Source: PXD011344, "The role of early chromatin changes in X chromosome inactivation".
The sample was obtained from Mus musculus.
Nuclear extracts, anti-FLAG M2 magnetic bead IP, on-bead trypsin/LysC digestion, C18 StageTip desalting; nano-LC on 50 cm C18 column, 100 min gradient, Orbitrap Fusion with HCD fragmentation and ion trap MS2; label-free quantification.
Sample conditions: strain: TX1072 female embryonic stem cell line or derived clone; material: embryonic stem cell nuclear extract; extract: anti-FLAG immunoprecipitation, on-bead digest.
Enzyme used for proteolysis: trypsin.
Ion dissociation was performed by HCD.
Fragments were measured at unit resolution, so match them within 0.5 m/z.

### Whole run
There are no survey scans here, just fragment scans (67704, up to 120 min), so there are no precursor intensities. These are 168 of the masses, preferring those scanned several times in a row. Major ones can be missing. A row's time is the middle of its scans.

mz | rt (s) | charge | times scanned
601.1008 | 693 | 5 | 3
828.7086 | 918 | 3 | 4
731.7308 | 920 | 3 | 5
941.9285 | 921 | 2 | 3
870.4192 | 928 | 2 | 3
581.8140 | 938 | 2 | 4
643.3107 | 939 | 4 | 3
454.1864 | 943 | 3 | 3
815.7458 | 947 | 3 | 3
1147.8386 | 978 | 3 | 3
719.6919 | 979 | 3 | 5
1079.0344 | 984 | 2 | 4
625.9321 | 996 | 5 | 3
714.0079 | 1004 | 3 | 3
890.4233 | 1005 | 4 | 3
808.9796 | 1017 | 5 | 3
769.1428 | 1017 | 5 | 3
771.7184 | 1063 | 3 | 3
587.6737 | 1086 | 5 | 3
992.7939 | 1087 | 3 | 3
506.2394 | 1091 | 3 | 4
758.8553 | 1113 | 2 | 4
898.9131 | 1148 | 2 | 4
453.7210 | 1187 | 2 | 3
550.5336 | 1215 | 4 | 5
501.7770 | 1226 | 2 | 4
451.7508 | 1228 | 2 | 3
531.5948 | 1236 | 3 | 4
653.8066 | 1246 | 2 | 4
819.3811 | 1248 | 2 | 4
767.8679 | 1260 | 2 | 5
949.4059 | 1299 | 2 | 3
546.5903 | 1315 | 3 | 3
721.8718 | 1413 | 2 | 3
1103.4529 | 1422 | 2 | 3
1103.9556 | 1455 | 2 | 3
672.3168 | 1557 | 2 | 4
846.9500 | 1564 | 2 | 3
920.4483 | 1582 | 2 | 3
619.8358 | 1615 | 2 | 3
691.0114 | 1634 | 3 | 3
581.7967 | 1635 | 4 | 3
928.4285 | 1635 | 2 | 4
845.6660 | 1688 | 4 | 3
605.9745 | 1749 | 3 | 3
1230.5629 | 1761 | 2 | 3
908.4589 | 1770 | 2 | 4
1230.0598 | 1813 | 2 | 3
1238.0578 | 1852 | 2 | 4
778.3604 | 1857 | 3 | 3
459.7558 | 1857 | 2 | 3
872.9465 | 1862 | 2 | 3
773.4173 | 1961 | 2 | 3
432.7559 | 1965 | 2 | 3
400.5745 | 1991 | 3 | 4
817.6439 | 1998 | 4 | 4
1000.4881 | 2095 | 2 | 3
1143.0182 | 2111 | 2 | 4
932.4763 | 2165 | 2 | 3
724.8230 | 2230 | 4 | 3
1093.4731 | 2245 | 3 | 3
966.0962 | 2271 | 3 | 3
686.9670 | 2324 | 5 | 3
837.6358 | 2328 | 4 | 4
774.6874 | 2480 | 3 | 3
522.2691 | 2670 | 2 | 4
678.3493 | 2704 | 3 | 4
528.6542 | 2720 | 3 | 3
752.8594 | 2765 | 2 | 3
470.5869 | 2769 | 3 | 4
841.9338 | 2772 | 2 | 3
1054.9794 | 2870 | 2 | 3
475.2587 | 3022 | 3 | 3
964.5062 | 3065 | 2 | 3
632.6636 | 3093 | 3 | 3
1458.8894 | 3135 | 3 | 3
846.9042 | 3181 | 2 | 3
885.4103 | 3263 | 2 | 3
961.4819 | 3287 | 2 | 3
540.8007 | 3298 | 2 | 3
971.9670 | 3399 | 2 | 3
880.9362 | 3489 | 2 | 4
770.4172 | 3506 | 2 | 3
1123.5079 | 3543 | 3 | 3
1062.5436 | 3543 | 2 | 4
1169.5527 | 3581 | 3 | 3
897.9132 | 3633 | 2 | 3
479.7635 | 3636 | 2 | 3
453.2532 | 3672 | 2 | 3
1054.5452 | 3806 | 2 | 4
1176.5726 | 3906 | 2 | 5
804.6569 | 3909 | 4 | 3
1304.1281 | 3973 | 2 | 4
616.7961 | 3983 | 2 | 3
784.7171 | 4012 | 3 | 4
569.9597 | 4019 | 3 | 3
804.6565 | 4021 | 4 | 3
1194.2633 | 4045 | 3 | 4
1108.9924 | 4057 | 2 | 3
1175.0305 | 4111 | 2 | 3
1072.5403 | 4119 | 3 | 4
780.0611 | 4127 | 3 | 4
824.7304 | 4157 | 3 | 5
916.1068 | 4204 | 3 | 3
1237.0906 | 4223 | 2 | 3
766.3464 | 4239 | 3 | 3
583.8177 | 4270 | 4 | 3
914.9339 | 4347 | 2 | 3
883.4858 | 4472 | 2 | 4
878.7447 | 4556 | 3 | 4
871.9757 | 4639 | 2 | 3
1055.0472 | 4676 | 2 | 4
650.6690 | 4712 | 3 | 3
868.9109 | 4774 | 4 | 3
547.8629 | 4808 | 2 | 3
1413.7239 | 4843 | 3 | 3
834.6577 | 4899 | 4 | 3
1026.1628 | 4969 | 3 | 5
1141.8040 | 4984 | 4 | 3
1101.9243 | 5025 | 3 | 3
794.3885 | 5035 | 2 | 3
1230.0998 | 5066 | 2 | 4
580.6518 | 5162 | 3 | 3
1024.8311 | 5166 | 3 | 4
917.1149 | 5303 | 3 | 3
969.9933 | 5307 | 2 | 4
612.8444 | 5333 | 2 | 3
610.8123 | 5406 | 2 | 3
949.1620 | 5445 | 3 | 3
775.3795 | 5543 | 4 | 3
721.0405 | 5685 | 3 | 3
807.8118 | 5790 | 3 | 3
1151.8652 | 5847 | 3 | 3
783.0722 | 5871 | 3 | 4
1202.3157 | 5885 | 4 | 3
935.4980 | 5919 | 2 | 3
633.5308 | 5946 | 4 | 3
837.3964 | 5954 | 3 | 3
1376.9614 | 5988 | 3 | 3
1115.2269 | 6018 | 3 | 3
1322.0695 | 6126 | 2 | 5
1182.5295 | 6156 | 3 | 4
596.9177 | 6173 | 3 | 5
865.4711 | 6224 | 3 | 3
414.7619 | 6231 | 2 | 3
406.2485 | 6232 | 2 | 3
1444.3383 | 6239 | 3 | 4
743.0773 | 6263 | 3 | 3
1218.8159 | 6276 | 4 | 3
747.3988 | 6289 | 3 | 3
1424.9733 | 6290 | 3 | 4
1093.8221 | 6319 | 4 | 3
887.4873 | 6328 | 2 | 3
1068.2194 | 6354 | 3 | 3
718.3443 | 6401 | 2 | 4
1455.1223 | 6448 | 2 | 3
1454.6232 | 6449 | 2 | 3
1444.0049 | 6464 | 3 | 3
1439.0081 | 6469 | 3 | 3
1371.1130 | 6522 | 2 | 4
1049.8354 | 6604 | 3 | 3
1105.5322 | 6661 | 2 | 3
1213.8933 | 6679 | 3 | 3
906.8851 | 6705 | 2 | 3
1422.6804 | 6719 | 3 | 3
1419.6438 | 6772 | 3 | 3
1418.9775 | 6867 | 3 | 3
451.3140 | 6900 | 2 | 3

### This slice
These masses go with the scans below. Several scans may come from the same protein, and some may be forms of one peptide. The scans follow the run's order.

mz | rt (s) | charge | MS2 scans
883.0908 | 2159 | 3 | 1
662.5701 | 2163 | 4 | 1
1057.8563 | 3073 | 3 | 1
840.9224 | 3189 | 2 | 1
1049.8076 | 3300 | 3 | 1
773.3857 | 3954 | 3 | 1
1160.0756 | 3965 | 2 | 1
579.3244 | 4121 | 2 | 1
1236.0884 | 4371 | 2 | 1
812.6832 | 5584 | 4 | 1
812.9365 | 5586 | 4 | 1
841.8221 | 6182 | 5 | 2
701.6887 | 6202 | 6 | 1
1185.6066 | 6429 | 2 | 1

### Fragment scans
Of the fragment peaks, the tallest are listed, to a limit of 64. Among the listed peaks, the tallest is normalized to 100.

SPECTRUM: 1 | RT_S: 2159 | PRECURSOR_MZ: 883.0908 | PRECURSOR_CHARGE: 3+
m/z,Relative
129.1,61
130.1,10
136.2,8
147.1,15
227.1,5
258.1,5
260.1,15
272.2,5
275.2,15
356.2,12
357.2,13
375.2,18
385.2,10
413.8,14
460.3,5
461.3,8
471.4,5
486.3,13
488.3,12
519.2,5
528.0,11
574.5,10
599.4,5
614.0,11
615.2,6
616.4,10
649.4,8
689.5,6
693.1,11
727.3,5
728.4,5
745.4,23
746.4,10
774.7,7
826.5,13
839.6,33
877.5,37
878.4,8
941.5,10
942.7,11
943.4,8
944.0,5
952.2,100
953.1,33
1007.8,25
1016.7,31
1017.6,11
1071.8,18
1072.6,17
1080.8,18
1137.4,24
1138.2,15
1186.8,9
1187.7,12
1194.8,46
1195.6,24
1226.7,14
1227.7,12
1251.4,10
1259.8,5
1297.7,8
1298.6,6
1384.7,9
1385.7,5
Labelled peaks:
952.2  y17^2
129.1  y1-18
1194.8  y21^2
877.5  precursor-18^3
1016.7  y18^2
1137.4  y20^2 or b20^2
745.4  b6
1080.8  y19^2
375.2  b3
260.1  b2
275.2  y2
147.1  y1
1226.7  y11
413.8  y7^2
826.5  y7
357.2  b3-18
486.3  b8^2
1227.7  y11+i
488.3  b4
693.1  y13^2
614.0  y11^2
528.0  y9^2
574.5  y5
1251.4  b22^2
746.4  b6+i
941.5  y8
616.4  b5
1384.7  y13
461.3  y4
136.2  Y immonium
649.4  y12^2
1297.7  y12
774.7  y14^2
1298.6  y12+i
689.5  y6
1385.7  y13+i
460.3  a4
599.4  b5-17
727.3  b6-18
258.1  y2-17
Candidate: MKDLQEPEEYSAGDLDHDLSVKK
Estimated probability: 99%
Alternative assignments: n/a
From: Protein Shroom2 (Shroom2, A2ALU4)

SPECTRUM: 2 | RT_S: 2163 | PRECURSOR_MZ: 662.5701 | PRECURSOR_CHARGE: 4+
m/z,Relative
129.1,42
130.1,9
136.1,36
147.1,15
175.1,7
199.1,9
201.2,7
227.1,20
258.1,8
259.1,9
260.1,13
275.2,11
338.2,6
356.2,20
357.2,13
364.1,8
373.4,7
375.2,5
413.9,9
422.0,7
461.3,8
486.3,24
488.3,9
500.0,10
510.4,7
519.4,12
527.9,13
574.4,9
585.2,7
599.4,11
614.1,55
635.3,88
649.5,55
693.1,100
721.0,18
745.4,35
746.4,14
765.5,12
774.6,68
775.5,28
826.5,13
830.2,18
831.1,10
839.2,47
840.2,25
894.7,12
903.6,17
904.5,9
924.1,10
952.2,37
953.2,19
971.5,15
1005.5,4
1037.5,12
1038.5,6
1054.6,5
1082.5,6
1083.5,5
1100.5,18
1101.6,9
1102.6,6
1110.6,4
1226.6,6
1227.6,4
Same neutral mass as scan 1, at another charge and at about the same time. Shared peaks include that scan's y7^2, y9^2, y11, y11^2, y12^2, y13^2, y14^2 and y17^2.
Labelled peaks:
693.1  y13^2
635.3  y17^3
774.6  y14^2
649.5  y12^2
614.1  y11^2
839.2  y15^2
129.1  y1-18
952.2  y17^2
136.1  Y immonium
745.4  b6
486.3  b8^2
721.0  y19^3
1100.5  b9
903.6  y16^2
147.1  y1
971.5  b8
746.4  b6+i
826.5  y7
527.9  y9^2
260.1  b2
1037.5  b18^2 or y9-17
894.7  y16-18^2
765.5  y14-18^2
275.2  y2
488.3  b4
1101.6  b9+i
574.4  y5
413.9  y7^2
258.1  y2-17
461.3  y4
373.4  b6^2
1226.6  y11
1082.5  b9-18
375.2  b3
1054.6  y9
1227.6  y11+i
Candidate: MKDLQEPEEYSAGDLDHDLSVKK
Estimated probability: 99%
Alternative assignments: n/a
From: Protein Shroom2 (Shroom2, A2ALU4)

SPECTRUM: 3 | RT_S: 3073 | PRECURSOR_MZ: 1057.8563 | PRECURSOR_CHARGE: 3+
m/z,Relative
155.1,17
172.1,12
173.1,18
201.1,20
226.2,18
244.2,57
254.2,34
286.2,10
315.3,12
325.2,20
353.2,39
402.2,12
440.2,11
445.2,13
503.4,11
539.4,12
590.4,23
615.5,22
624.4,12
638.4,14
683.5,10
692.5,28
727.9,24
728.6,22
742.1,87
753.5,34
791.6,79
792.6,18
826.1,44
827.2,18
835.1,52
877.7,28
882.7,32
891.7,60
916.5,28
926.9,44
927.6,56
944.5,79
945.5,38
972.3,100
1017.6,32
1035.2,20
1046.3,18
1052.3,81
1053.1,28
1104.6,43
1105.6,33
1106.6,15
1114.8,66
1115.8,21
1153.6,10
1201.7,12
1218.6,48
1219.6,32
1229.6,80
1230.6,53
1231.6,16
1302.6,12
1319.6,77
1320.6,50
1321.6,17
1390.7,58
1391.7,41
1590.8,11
Labelled peaks:
972.3  y19^2
742.1  b14^2
1052.3  precursor-18^3
1229.6  b11
791.6  b15^2
944.5  b8
1319.6  y12
1114.8  y22^2
891.7  b17^2
1390.7  y13
244.2  y2
1230.6  b11+i
835.1  b16^2
1320.6  y12+i
1218.6  y11
826.1  b16-18^2
926.9  b18^2
1104.6  y10
1391.7  y13+i
945.5  b8+i
753.5  y7
1105.6  y10+i
882.7  b17-18^2
1219.6  y11+i
1017.6  y9
692.5  b13^2
916.5  y8
590.4  y6
615.5  b11^2
201.1  b2
226.2  y2-18
173.1  a2
445.2  b4
402.2  y4
315.3  y3
1302.6  y12-17
503.4  y5
1590.8  y15
683.5  b6-18 or b13-18^2
Candidate: VTEDKKQDPGMPGVVSLATNSTYYSTSAPK
Estimated probability: 99%
Alternative assignments: n/a
From: Protein Shroom2 (Shroom2, A2ALU4)

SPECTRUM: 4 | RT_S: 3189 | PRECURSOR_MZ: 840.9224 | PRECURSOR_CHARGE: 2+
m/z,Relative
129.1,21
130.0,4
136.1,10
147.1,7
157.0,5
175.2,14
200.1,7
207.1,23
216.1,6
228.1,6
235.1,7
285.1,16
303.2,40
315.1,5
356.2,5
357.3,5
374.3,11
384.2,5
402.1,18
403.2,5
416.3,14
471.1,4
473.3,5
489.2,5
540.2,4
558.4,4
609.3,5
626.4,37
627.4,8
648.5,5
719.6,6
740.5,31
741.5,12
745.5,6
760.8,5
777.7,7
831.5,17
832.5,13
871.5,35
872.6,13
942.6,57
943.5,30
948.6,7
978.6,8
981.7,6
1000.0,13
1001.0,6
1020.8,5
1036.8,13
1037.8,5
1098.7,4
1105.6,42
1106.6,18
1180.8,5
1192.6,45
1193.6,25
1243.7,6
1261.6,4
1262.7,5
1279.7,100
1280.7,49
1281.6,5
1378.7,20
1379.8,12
Labelled peaks:
1279.7  y11
942.6  y8
1280.7  y11+i
1192.6  y10
1105.6  y9
303.2  y2 or b3
626.4  y5
871.5  y7
740.5  y6
943.5  y8+i
1193.6  y10+i
1378.7  y12 or b13
1106.6  y9+i
402.1  b4
285.1  b3-18
416.3  y3
175.2  y1 or b2
872.6  y7+i
741.5  y6+i
374.3  a4
136.1  Y immonium
627.4  y5+i
147.1  a2
489.2  b5
157.0  b2-18
1262.7  y11-17
384.2  b4-18
403.2  b4+i
609.3  y5-17
1261.6  y11-18
558.4  b6-18
Candidate: SSQVSSYAMNPLLQR
Estimated probability: 99%
Alternative assignments: n/a
From: Immunoglobulin-like domain-containing receptor 1 (Ildr1, Q8CBR1)

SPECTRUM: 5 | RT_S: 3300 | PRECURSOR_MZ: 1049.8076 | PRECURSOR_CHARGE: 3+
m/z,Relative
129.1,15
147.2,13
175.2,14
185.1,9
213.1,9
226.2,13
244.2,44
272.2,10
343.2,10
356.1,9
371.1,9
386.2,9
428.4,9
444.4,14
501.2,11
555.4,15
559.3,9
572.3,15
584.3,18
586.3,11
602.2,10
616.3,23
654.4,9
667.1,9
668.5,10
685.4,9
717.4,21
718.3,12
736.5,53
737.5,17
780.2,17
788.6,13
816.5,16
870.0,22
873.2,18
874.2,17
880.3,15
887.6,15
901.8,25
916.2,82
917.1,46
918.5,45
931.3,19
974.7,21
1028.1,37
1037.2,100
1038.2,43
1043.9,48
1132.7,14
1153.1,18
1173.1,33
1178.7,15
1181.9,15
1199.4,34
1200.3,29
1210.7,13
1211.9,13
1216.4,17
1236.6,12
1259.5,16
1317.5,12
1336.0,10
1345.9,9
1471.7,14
Labelled peaks:
1037.2  y21^2
916.2  y18^2
736.5  y14^2
1043.9  precursor-18^3
244.2  y2
1028.1  y21-18^2
616.3  y6
717.4  y7
931.3  y9
780.2  y15^2
1216.4  b25^2
816.5  y8
1259.5  y12
887.6  b19^2 or b9
555.4  b6-17
129.1  y1-18
572.3  b6
1471.7  y14
444.4  y4
147.2  y1
226.2  y2-18
718.3  y7+i
501.2  b5
272.2  b3
185.1  b2
559.3  y5
386.2  b4
685.4  b7
Candidate: AISNDALDSSTPGSEGSSPDAQEDVTGDSLPK
Estimated probability: 99%
Alternative assignments: n/a
From: Microtubule-associated protein 9 (Map9, Q3TRR0)

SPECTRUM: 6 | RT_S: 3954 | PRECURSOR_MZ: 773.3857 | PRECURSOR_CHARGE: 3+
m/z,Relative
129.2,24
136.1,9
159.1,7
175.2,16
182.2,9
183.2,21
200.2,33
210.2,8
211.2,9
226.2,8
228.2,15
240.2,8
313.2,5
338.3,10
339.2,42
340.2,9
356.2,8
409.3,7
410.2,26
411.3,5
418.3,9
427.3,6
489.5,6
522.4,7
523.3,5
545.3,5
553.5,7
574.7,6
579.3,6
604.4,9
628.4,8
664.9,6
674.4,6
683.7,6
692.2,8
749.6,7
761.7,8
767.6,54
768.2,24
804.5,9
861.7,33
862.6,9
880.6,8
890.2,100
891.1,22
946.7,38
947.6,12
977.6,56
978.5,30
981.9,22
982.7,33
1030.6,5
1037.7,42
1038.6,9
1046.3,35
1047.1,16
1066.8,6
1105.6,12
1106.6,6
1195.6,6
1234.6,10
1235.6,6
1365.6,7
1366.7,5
Labelled peaks:
890.2  y15^2
977.6  y8
339.2  b3-17
946.7  y16^2
1046.3  y18^2
200.2  a2
861.7  y14^2
978.5  y8+i
410.2  b4-17
981.9  y17^2
175.2  y1
228.2  b2
1105.6  y9
1234.6  y10
338.3  b3-18
604.4  y5
804.5  b8-18
136.1  Y immonium
211.2  b2-17
418.3  y4
210.2  b2-18
880.6  y7
356.2  b3
1365.6  y11
159.1  W immonium
409.3  b4-18
553.5  y9^2
522.4  b5-18
1106.6  y9+i
489.5  y8^2
683.7  y11^2
1235.6  y10+i
1195.6  b11-18
674.4  y11-18^2
579.3  b6-18
427.3  b4
574.7  y14^3
1366.7  y11+i
411.3  b4-17+i
Candidate: QVQALGPQMMEKPLYWGADR
Estimated probability: 99%
Alternative assignments: n/a
From: Immunoglobulin-like domain-containing receptor 1 (Ildr1, Q8CBR1)

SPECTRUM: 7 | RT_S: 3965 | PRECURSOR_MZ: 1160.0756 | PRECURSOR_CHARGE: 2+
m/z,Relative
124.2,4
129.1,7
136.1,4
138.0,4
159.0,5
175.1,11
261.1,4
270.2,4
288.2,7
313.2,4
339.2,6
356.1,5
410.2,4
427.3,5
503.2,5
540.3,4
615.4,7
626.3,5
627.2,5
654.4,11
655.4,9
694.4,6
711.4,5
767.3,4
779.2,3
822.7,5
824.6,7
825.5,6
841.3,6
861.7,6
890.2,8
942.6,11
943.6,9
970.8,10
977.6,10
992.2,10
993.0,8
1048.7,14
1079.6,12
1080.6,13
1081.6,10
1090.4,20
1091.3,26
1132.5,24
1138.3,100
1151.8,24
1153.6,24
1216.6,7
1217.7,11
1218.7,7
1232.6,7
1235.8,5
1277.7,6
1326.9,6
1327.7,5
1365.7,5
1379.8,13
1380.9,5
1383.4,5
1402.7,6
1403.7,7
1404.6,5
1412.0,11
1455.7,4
Labelled peaks:
175.1  y1
1217.7  y10-17
977.6  y8
890.2  y15^2
1218.7  y10-17+i
1216.6  y10-18
861.7  y14^2
339.2  b3-17
694.4  b7
356.1  b3
159.0  W immonium
427.3  b4
1365.7  y11
540.3  b5
410.2  b4-17
136.1  Y immonium
767.3  y6
Candidate: QVQALGPQMMEKPLYWGADR selected as M+1
Estimated probability: 99%
Alternative assignments: n/a
From: Immunoglobulin-like domain-containing receptor 1 (Ildr1, Q8CBR1)

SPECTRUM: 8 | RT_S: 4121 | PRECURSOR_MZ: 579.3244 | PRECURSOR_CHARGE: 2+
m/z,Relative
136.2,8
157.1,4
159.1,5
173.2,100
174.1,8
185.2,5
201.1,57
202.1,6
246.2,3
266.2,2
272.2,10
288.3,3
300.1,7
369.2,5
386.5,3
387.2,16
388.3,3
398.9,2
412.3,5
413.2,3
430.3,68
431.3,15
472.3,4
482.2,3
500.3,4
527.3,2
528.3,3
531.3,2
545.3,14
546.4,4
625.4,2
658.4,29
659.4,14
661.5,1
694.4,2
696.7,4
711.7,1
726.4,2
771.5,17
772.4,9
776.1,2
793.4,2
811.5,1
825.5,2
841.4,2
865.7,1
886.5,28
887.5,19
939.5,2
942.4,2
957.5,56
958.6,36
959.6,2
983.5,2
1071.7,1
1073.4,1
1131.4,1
Labelled peaks:
173.2  a2
430.3  y4
201.1  b2
957.5  y9
958.6  y9+i
658.4  y6
886.5  y8
887.5  y8+i
771.5  y7
387.2  b4
431.3  y4+i
545.3  y5
659.4  y6+i
272.2  b3
772.4  y7+i
369.2  b4-18
412.3  y4-18
472.3  a5
546.4  y5+i
500.3  b5
388.3  b4+i
386.5  y7^2
482.2  b5-18
246.2  y2
528.3  y5-17
527.3  y5-18
939.5  y9-18
Candidate: SLADILDPSVK
Estimated probability: 99%
Alternative assignments: n/a
From: Protein Shroom2 (Shroom2, A2ALU4)

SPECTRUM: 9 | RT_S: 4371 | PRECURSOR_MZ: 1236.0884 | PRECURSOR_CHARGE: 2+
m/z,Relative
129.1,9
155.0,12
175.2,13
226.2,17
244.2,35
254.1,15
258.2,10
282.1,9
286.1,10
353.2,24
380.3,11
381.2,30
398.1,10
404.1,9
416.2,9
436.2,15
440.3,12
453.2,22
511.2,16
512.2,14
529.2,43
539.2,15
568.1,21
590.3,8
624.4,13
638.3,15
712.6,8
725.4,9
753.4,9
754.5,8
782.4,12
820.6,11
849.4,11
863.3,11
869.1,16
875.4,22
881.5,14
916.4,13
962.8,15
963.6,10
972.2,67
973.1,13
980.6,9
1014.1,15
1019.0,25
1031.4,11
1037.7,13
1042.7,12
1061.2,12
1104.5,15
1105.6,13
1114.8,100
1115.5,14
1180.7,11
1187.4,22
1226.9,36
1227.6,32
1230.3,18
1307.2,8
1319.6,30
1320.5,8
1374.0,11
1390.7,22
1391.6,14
Compared with scan 3, this peptide measures about 700.38 Da lighter. Shared peaks include scan 3's y6, y7, y8, y10, y12, y13, y19^2 and y22^2. Moved by the same mass: scan 3's b11 to 529.2 (b5 here).
Labelled peaks:
1114.8  y22^2
972.2  y19^2
529.2  b5
1226.9  precursor-18^2
244.2  y2
1319.6  y12
381.2  b4-17
1390.7  y13
226.2  y2-18 or b2-18
511.2  b5-18
1104.5  y10
1391.6  y13+i
881.5  b9
916.4  y8
1037.7  y20^2
782.4  b8
863.3  b9-18
398.1  b4
129.1  y1-18
753.4  y7
590.3  y6
1320.5  y12+i
Candidate: QDPGMPGVVSLATNSTYYSTSAPK
Estimated probability: 90%
Alternative assignments: n/a
From: Protein Shroom2 (Shroom2, A2ALU4)

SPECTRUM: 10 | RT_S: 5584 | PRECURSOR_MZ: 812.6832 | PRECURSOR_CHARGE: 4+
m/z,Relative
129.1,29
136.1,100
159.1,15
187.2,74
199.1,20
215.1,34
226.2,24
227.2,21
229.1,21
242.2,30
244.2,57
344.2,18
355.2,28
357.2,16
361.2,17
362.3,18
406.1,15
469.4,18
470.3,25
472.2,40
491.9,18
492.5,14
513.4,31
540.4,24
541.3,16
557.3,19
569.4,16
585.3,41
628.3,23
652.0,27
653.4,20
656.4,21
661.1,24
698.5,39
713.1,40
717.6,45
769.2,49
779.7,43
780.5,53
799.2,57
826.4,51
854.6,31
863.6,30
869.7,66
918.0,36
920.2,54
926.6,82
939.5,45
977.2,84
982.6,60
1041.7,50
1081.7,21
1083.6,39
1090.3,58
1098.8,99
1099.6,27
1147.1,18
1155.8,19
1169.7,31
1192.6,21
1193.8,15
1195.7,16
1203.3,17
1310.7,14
Labelled peaks:
1098.8  y19^2
977.2  y17^2
926.6  y16^2
869.7  y15^2
982.6  y8
244.2  y2
826.4  b7
1041.7  y18^2
769.2  y13^2
939.5  b8
585.3  b5
472.2  b4
698.5  b6
513.4  y4
129.1  y1-18
652.0  y17^3
470.3  b8^2
226.2  y2-18
628.3  y5
1081.7  y9
229.1  b2
557.3  a5
491.9  y8^2
344.2  b3
1195.7  y10
1310.7  y11
Candidate: LDDQILQLLNETNNSLIDNVPEKDLRPK
Estimated probability: 99%
Alternative assignments: n/a
From: Leucine-rich repeat and coiled-coil domain-containing protein 1 (Lrrcc1, Q69ZB0)

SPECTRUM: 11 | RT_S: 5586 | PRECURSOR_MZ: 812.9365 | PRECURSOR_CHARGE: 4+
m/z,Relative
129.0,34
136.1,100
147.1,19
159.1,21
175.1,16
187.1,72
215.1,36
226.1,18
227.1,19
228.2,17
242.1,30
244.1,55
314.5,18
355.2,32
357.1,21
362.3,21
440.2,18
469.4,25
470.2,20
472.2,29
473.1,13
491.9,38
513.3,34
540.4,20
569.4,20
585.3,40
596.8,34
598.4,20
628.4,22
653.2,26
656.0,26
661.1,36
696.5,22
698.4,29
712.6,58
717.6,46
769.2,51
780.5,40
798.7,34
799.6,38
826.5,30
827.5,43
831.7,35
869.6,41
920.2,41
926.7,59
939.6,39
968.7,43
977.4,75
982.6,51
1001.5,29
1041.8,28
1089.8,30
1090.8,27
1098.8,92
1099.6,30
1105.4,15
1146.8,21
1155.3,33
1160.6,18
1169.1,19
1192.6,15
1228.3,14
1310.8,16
Labelled peaks:
1098.8  y19^2
977.4  y17^2
926.7  y16^2
712.6  y12^2
244.1  y2
982.6  y8
869.6  y15^2
585.3  b5
939.6  b8
491.9  y8^2
129.0  y1-18
513.3  y4
1155.3  y20^2
826.5  b7
698.4  b6
472.2  b4
1041.8  y18^2
656.0  y11^2
628.4  y5
598.4  y10^2
227.1  y2-17
147.1  y1
226.1  y2-18
1310.8  y11 or b23^2
Candidate: LDDQILQLLNETNNSLIDNVPEKDLRPK selected as M+1
Estimated probability: 98%
Alternative assignments: n/a
From: Leucine-rich repeat and coiled-coil domain-containing protein 1 (Lrrcc1, Q69ZB0)

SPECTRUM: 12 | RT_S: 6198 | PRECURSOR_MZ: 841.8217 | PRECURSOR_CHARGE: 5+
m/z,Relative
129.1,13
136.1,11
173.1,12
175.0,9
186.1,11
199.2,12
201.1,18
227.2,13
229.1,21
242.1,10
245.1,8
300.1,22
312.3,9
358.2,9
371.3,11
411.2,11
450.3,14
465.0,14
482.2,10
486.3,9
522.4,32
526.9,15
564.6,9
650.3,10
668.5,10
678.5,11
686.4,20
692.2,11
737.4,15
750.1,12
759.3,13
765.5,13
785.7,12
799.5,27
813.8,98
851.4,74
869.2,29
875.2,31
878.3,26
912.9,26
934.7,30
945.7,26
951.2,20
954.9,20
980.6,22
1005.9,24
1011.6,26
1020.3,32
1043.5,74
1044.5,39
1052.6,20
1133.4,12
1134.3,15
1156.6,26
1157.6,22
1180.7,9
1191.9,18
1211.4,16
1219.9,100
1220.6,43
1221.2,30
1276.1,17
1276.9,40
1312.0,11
Labelled peaks:
1219.9  y21^2
813.8  y21^3 or y13^2
851.4  y22^3
1043.5  b9
1044.5  b9+i
522.4  b9^2
875.2  y23^3
799.5  b7
912.9  b17^2 or y24^3
1156.6  b10
1157.6  b10+i
951.2  y25^3
1052.6  y8
686.4  b6
201.1  b2
1276.1  y22^2
526.9  y8^2
450.3  y3
465.0  b8^2
173.1  a2
1312.0  y23^2
678.5  b12^2
175.0  y1
1180.7  y9
486.3  b4
Candidate: EARESLLEDIQANNALGDEVEAIVKDVCKPNEFDKFR
Estimated probability: 99%
Alternative assignments: n/a
From: Protein Shroom2 (Shroom2, A2ALU4)

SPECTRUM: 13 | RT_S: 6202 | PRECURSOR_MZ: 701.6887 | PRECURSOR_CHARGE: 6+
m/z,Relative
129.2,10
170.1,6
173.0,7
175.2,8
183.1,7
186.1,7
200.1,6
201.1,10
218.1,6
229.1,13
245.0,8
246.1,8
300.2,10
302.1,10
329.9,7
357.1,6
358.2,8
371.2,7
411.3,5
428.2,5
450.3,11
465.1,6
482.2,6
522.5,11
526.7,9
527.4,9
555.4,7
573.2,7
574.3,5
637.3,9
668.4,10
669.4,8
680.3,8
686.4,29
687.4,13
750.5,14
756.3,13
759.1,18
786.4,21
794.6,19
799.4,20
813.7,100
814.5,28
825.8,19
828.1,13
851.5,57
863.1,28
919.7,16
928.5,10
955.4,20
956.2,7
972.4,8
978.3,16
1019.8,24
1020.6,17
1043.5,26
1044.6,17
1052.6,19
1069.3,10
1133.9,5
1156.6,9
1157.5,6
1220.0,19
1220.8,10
The same neutral mass as scan 12, in a different charge state and at about the same time. Shared peaks include scan 12's b9, b9^2, b10, y1, y3, y8, y21^2 and y22^3.
Labelled peaks:
813.7  y21^3 or y13^2
851.5  y22^3
686.4  b6
863.1  y14^2
1043.5  b9
1019.8  y17^2
799.4  b7
955.4  y7 or y16^2
1220.0  y21^2
794.6  y20^3
1052.6  y8
1044.6  b9+i
919.7  y15^2
687.4  b6+i
828.1  b15^2
756.3  y19^3
450.3  y3
522.5  b9^2
201.1  b2
1069.3  y18^2
928.5  b8
668.4  b6-18
1156.6  b10
175.2  y1
173.0  a2
555.4  b5-18
183.1  b2-18
573.2  b5
465.1  b8^2
357.1  b3
1157.5  b10+i
1133.9  y19^2
Candidate: EARESLLEDIQANNALGDEVEAIVKDVCKPNEFDKFR
Estimated probability: 99%
Alternative assignments: n/a
From: Protein Shroom2 (Shroom2, A2ALU4)

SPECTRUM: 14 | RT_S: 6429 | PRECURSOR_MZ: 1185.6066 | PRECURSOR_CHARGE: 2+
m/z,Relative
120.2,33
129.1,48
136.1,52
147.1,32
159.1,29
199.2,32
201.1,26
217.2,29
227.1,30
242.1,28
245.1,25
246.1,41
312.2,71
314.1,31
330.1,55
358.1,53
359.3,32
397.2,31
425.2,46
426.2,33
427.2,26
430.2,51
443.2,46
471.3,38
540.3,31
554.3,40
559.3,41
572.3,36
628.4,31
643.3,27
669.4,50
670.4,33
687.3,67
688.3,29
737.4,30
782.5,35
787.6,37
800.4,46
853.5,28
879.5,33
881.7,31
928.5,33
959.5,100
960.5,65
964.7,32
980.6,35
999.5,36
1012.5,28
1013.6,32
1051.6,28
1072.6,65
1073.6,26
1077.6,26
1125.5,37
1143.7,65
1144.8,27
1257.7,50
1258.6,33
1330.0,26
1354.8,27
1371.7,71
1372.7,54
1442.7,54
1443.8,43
Labelled peaks:
959.5  y9
1371.7  y13
312.2  b3-18
687.3  b6
960.5  y9+i
1143.7  y11
1072.6  y10
330.1  b3
1442.7  y14
1372.7  y13+i
430.2  y4
1257.7  y12
669.4  b6-18
129.1  y1-18
425.2  b4-18
443.2  b4
800.4  b7
1443.8  y14+i
559.3  y5
246.1  y2
554.3  b5-18
787.6  y7
999.5  b9
572.3  b5
782.5  b7-18
928.5  b8
1258.6  y12+i
199.2  b2-18
147.1  y1
964.7  y18^2
688.3  b6+i
217.2  b2
1012.5  y19-18^2 or y19-17^2
1144.8  y11+i
1073.6  y10+i
1077.6  y20^2
Candidate: ESLLEDIQANNALGDEVEAIVK
Estimated probability: 99%
Alternative assignments: n/a
From: Protein Shroom2 (Shroom2, A2ALU4)

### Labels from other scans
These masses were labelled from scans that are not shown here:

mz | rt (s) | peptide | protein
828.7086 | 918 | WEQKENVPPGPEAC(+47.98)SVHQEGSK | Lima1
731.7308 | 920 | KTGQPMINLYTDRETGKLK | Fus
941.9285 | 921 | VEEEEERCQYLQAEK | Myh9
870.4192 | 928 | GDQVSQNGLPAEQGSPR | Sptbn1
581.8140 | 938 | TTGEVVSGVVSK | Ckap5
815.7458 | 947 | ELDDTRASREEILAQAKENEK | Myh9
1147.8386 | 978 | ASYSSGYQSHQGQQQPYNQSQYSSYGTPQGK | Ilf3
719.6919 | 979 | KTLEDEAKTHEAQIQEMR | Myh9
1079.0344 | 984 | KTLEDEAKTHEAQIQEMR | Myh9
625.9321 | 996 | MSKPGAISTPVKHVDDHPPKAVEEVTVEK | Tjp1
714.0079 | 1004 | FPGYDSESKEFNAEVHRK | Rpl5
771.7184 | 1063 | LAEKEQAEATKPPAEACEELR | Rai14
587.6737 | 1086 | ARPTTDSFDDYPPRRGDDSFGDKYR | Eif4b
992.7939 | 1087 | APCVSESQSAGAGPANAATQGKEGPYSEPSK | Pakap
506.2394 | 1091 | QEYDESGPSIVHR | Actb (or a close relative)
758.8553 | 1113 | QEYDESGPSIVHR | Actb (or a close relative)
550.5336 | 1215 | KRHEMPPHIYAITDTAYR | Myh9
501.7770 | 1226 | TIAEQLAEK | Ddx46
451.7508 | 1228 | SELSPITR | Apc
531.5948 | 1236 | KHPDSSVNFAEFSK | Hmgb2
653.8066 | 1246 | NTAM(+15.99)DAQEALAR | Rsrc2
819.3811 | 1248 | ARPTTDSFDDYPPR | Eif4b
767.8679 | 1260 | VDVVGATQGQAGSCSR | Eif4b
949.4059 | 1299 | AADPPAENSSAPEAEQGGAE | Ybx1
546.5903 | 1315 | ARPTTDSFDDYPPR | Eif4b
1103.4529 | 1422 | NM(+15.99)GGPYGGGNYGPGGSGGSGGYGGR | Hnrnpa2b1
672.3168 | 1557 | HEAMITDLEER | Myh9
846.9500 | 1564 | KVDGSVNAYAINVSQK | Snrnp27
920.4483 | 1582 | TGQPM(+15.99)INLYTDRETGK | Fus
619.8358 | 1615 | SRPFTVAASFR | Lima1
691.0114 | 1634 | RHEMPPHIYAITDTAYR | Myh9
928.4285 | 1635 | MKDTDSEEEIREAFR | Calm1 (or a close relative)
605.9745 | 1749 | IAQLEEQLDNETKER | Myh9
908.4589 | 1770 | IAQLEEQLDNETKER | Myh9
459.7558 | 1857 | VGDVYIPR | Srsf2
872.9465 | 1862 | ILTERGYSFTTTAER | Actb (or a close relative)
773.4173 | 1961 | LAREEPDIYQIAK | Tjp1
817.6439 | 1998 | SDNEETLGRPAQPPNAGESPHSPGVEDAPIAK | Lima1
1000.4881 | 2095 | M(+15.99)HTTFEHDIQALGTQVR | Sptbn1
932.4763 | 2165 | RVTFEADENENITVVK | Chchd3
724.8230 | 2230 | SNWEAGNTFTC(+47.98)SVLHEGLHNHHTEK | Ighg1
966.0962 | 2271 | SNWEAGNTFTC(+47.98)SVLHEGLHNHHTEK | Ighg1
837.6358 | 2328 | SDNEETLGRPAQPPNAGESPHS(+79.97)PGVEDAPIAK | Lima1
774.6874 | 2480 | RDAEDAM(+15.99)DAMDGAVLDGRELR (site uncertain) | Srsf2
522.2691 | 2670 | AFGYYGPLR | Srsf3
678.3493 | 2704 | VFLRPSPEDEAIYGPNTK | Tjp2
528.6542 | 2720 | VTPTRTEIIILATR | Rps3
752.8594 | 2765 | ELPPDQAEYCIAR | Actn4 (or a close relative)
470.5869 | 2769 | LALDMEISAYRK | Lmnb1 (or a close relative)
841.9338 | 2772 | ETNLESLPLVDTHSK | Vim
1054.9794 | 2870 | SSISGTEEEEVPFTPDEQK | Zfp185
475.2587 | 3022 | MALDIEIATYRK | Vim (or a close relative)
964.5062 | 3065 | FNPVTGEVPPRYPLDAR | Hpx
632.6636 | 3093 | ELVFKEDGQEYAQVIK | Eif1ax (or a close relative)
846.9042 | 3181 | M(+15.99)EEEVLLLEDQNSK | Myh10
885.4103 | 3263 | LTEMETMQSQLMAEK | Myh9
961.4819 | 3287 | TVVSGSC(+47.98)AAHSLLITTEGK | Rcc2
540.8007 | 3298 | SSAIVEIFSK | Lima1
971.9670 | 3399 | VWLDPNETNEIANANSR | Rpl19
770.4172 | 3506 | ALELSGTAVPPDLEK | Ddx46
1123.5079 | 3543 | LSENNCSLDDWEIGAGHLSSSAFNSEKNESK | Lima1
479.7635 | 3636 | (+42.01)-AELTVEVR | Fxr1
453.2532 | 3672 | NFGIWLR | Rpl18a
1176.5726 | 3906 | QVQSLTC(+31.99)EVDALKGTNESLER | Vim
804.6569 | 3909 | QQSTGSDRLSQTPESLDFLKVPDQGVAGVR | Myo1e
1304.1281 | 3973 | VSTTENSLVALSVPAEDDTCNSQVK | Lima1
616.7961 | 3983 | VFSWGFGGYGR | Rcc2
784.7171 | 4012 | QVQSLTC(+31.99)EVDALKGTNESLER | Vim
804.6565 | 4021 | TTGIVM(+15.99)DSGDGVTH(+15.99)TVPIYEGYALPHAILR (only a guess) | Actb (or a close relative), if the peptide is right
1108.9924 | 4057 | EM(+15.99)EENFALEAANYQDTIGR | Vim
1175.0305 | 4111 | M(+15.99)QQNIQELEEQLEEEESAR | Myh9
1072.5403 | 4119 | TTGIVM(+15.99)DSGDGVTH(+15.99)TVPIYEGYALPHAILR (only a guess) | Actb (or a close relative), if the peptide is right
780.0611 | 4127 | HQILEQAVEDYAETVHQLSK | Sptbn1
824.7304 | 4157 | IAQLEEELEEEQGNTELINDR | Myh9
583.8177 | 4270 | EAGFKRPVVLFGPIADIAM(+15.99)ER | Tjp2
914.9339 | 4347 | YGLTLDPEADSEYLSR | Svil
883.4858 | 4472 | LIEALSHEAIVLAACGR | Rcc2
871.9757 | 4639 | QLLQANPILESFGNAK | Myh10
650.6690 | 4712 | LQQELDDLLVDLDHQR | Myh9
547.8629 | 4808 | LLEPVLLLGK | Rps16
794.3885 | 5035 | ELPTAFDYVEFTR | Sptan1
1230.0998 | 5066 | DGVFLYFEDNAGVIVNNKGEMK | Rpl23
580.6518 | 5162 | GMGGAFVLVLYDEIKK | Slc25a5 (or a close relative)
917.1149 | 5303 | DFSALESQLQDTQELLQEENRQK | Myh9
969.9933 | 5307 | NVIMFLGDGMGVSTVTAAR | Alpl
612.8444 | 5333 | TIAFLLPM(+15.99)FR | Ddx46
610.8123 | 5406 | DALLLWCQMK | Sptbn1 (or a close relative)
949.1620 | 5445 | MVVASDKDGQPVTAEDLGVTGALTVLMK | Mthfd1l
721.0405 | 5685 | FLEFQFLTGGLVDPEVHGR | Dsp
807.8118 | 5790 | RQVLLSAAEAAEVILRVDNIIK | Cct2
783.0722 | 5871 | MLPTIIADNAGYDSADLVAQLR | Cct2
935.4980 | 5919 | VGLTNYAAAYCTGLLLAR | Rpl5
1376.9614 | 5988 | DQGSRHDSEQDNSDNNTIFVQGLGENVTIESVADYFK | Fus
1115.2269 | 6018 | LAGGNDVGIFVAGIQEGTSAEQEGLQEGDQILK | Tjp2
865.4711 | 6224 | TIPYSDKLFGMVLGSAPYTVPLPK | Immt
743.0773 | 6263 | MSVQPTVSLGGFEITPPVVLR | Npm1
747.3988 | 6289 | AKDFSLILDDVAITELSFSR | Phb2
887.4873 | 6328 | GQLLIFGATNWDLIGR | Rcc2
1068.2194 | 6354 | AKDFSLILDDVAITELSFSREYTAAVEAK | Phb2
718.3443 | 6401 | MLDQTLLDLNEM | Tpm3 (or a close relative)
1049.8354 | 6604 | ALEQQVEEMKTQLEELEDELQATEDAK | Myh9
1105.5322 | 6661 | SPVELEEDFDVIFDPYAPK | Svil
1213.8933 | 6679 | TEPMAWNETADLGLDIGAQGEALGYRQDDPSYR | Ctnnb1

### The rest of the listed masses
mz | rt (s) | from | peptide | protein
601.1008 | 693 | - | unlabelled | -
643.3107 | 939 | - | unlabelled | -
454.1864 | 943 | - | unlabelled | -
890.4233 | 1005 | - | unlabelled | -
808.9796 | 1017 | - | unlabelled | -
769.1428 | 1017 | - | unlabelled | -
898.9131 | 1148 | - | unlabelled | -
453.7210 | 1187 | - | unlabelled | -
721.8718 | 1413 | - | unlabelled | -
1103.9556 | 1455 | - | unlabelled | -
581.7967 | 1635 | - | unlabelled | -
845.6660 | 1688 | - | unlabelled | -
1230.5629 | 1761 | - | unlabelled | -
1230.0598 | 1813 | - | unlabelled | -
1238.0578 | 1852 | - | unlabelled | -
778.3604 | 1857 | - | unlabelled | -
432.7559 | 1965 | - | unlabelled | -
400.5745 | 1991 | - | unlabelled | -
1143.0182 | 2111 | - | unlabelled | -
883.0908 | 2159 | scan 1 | MKDLQEPEEYSAGDLDHDLSVKK | Shroom2
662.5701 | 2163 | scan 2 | MKDLQEPEEYSAGDLDHDLSVKK | Shroom2
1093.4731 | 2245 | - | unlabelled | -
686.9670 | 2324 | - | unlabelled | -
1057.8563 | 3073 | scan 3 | VTEDKKQDPGMPGVVSLATNSTYYSTSAPK | Shroom2
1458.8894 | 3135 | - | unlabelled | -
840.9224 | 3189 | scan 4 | SSQVSSYAMNPLLQR | Ildr1
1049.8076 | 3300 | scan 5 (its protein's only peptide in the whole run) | AISNDALDSSTPGSEGSSPDAQEDVTGDSLPK | Map9 (rests on one peptide)
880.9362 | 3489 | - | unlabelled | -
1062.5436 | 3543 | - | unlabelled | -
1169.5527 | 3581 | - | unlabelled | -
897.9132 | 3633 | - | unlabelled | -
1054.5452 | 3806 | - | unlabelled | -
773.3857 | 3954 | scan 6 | QVQALGPQMMEKPLYWGADR | Ildr1
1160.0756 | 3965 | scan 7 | QVQALGPQMMEKPLYWGADR selected as M+1 | Ildr1
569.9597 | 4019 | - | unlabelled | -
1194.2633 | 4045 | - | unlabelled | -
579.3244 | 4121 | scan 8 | SLADILDPSVK | Shroom2
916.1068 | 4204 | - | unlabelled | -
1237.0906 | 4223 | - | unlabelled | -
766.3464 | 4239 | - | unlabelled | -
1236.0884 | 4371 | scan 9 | QDPGMPGVVSLATNSTYYSTSAPK | Shroom2
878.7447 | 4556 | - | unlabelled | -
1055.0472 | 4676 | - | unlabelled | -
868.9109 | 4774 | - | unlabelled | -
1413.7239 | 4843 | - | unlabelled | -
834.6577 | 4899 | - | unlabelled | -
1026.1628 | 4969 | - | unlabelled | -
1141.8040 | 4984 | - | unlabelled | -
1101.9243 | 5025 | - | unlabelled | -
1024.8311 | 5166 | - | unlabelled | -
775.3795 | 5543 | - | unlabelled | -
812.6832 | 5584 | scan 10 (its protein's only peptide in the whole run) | LDDQILQLLNETNNSLIDNVPEKDLRPK | Lrrcc1 (rests on one peptide)
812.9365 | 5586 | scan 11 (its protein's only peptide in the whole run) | LDDQILQLLNETNNSLIDNVPEKDLRPK selected as M+1 | Lrrcc1 (rests on one peptide)
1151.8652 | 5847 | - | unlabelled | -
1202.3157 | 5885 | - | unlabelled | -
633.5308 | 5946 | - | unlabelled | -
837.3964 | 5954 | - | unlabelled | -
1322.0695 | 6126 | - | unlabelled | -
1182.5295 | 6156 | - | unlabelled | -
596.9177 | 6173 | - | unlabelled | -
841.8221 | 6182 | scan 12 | EARESLLEDIQANNALGDEVEAIVKDVCKPNEFDKFR | Shroom2
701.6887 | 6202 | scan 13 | EARESLLEDIQANNALGDEVEAIVKDVCKPNEFDKFR | Shroom2
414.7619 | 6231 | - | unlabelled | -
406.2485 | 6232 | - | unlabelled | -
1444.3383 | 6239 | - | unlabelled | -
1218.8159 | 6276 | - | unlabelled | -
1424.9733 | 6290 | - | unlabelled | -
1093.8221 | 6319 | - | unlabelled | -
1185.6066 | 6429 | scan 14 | ESLLEDIQANNALGDEVEAIVK | Shroom2
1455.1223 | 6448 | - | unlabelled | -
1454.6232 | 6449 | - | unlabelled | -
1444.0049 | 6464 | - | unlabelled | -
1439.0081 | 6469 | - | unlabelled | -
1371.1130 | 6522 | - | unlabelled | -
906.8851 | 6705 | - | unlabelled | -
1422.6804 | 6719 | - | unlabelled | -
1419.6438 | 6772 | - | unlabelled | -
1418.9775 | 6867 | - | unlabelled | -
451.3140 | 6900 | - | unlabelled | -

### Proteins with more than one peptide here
- Scans 1, 2, 3, 8, 9, 12, 13 and 14: 6 peptides of Protein Shroom2 (Shroom2, A2ALU4). These scans cover residues 1197-1207, 1244-1273, 1280-1302 and 1318-1354 of its 1481 residues.
- Scans 4, 6 and 7: 2 peptides of Immunoglobulin-like domain-containing receptor 1 (Ildr1, Q8CBR1). These scans cover residues 224-258 of its 537 residues.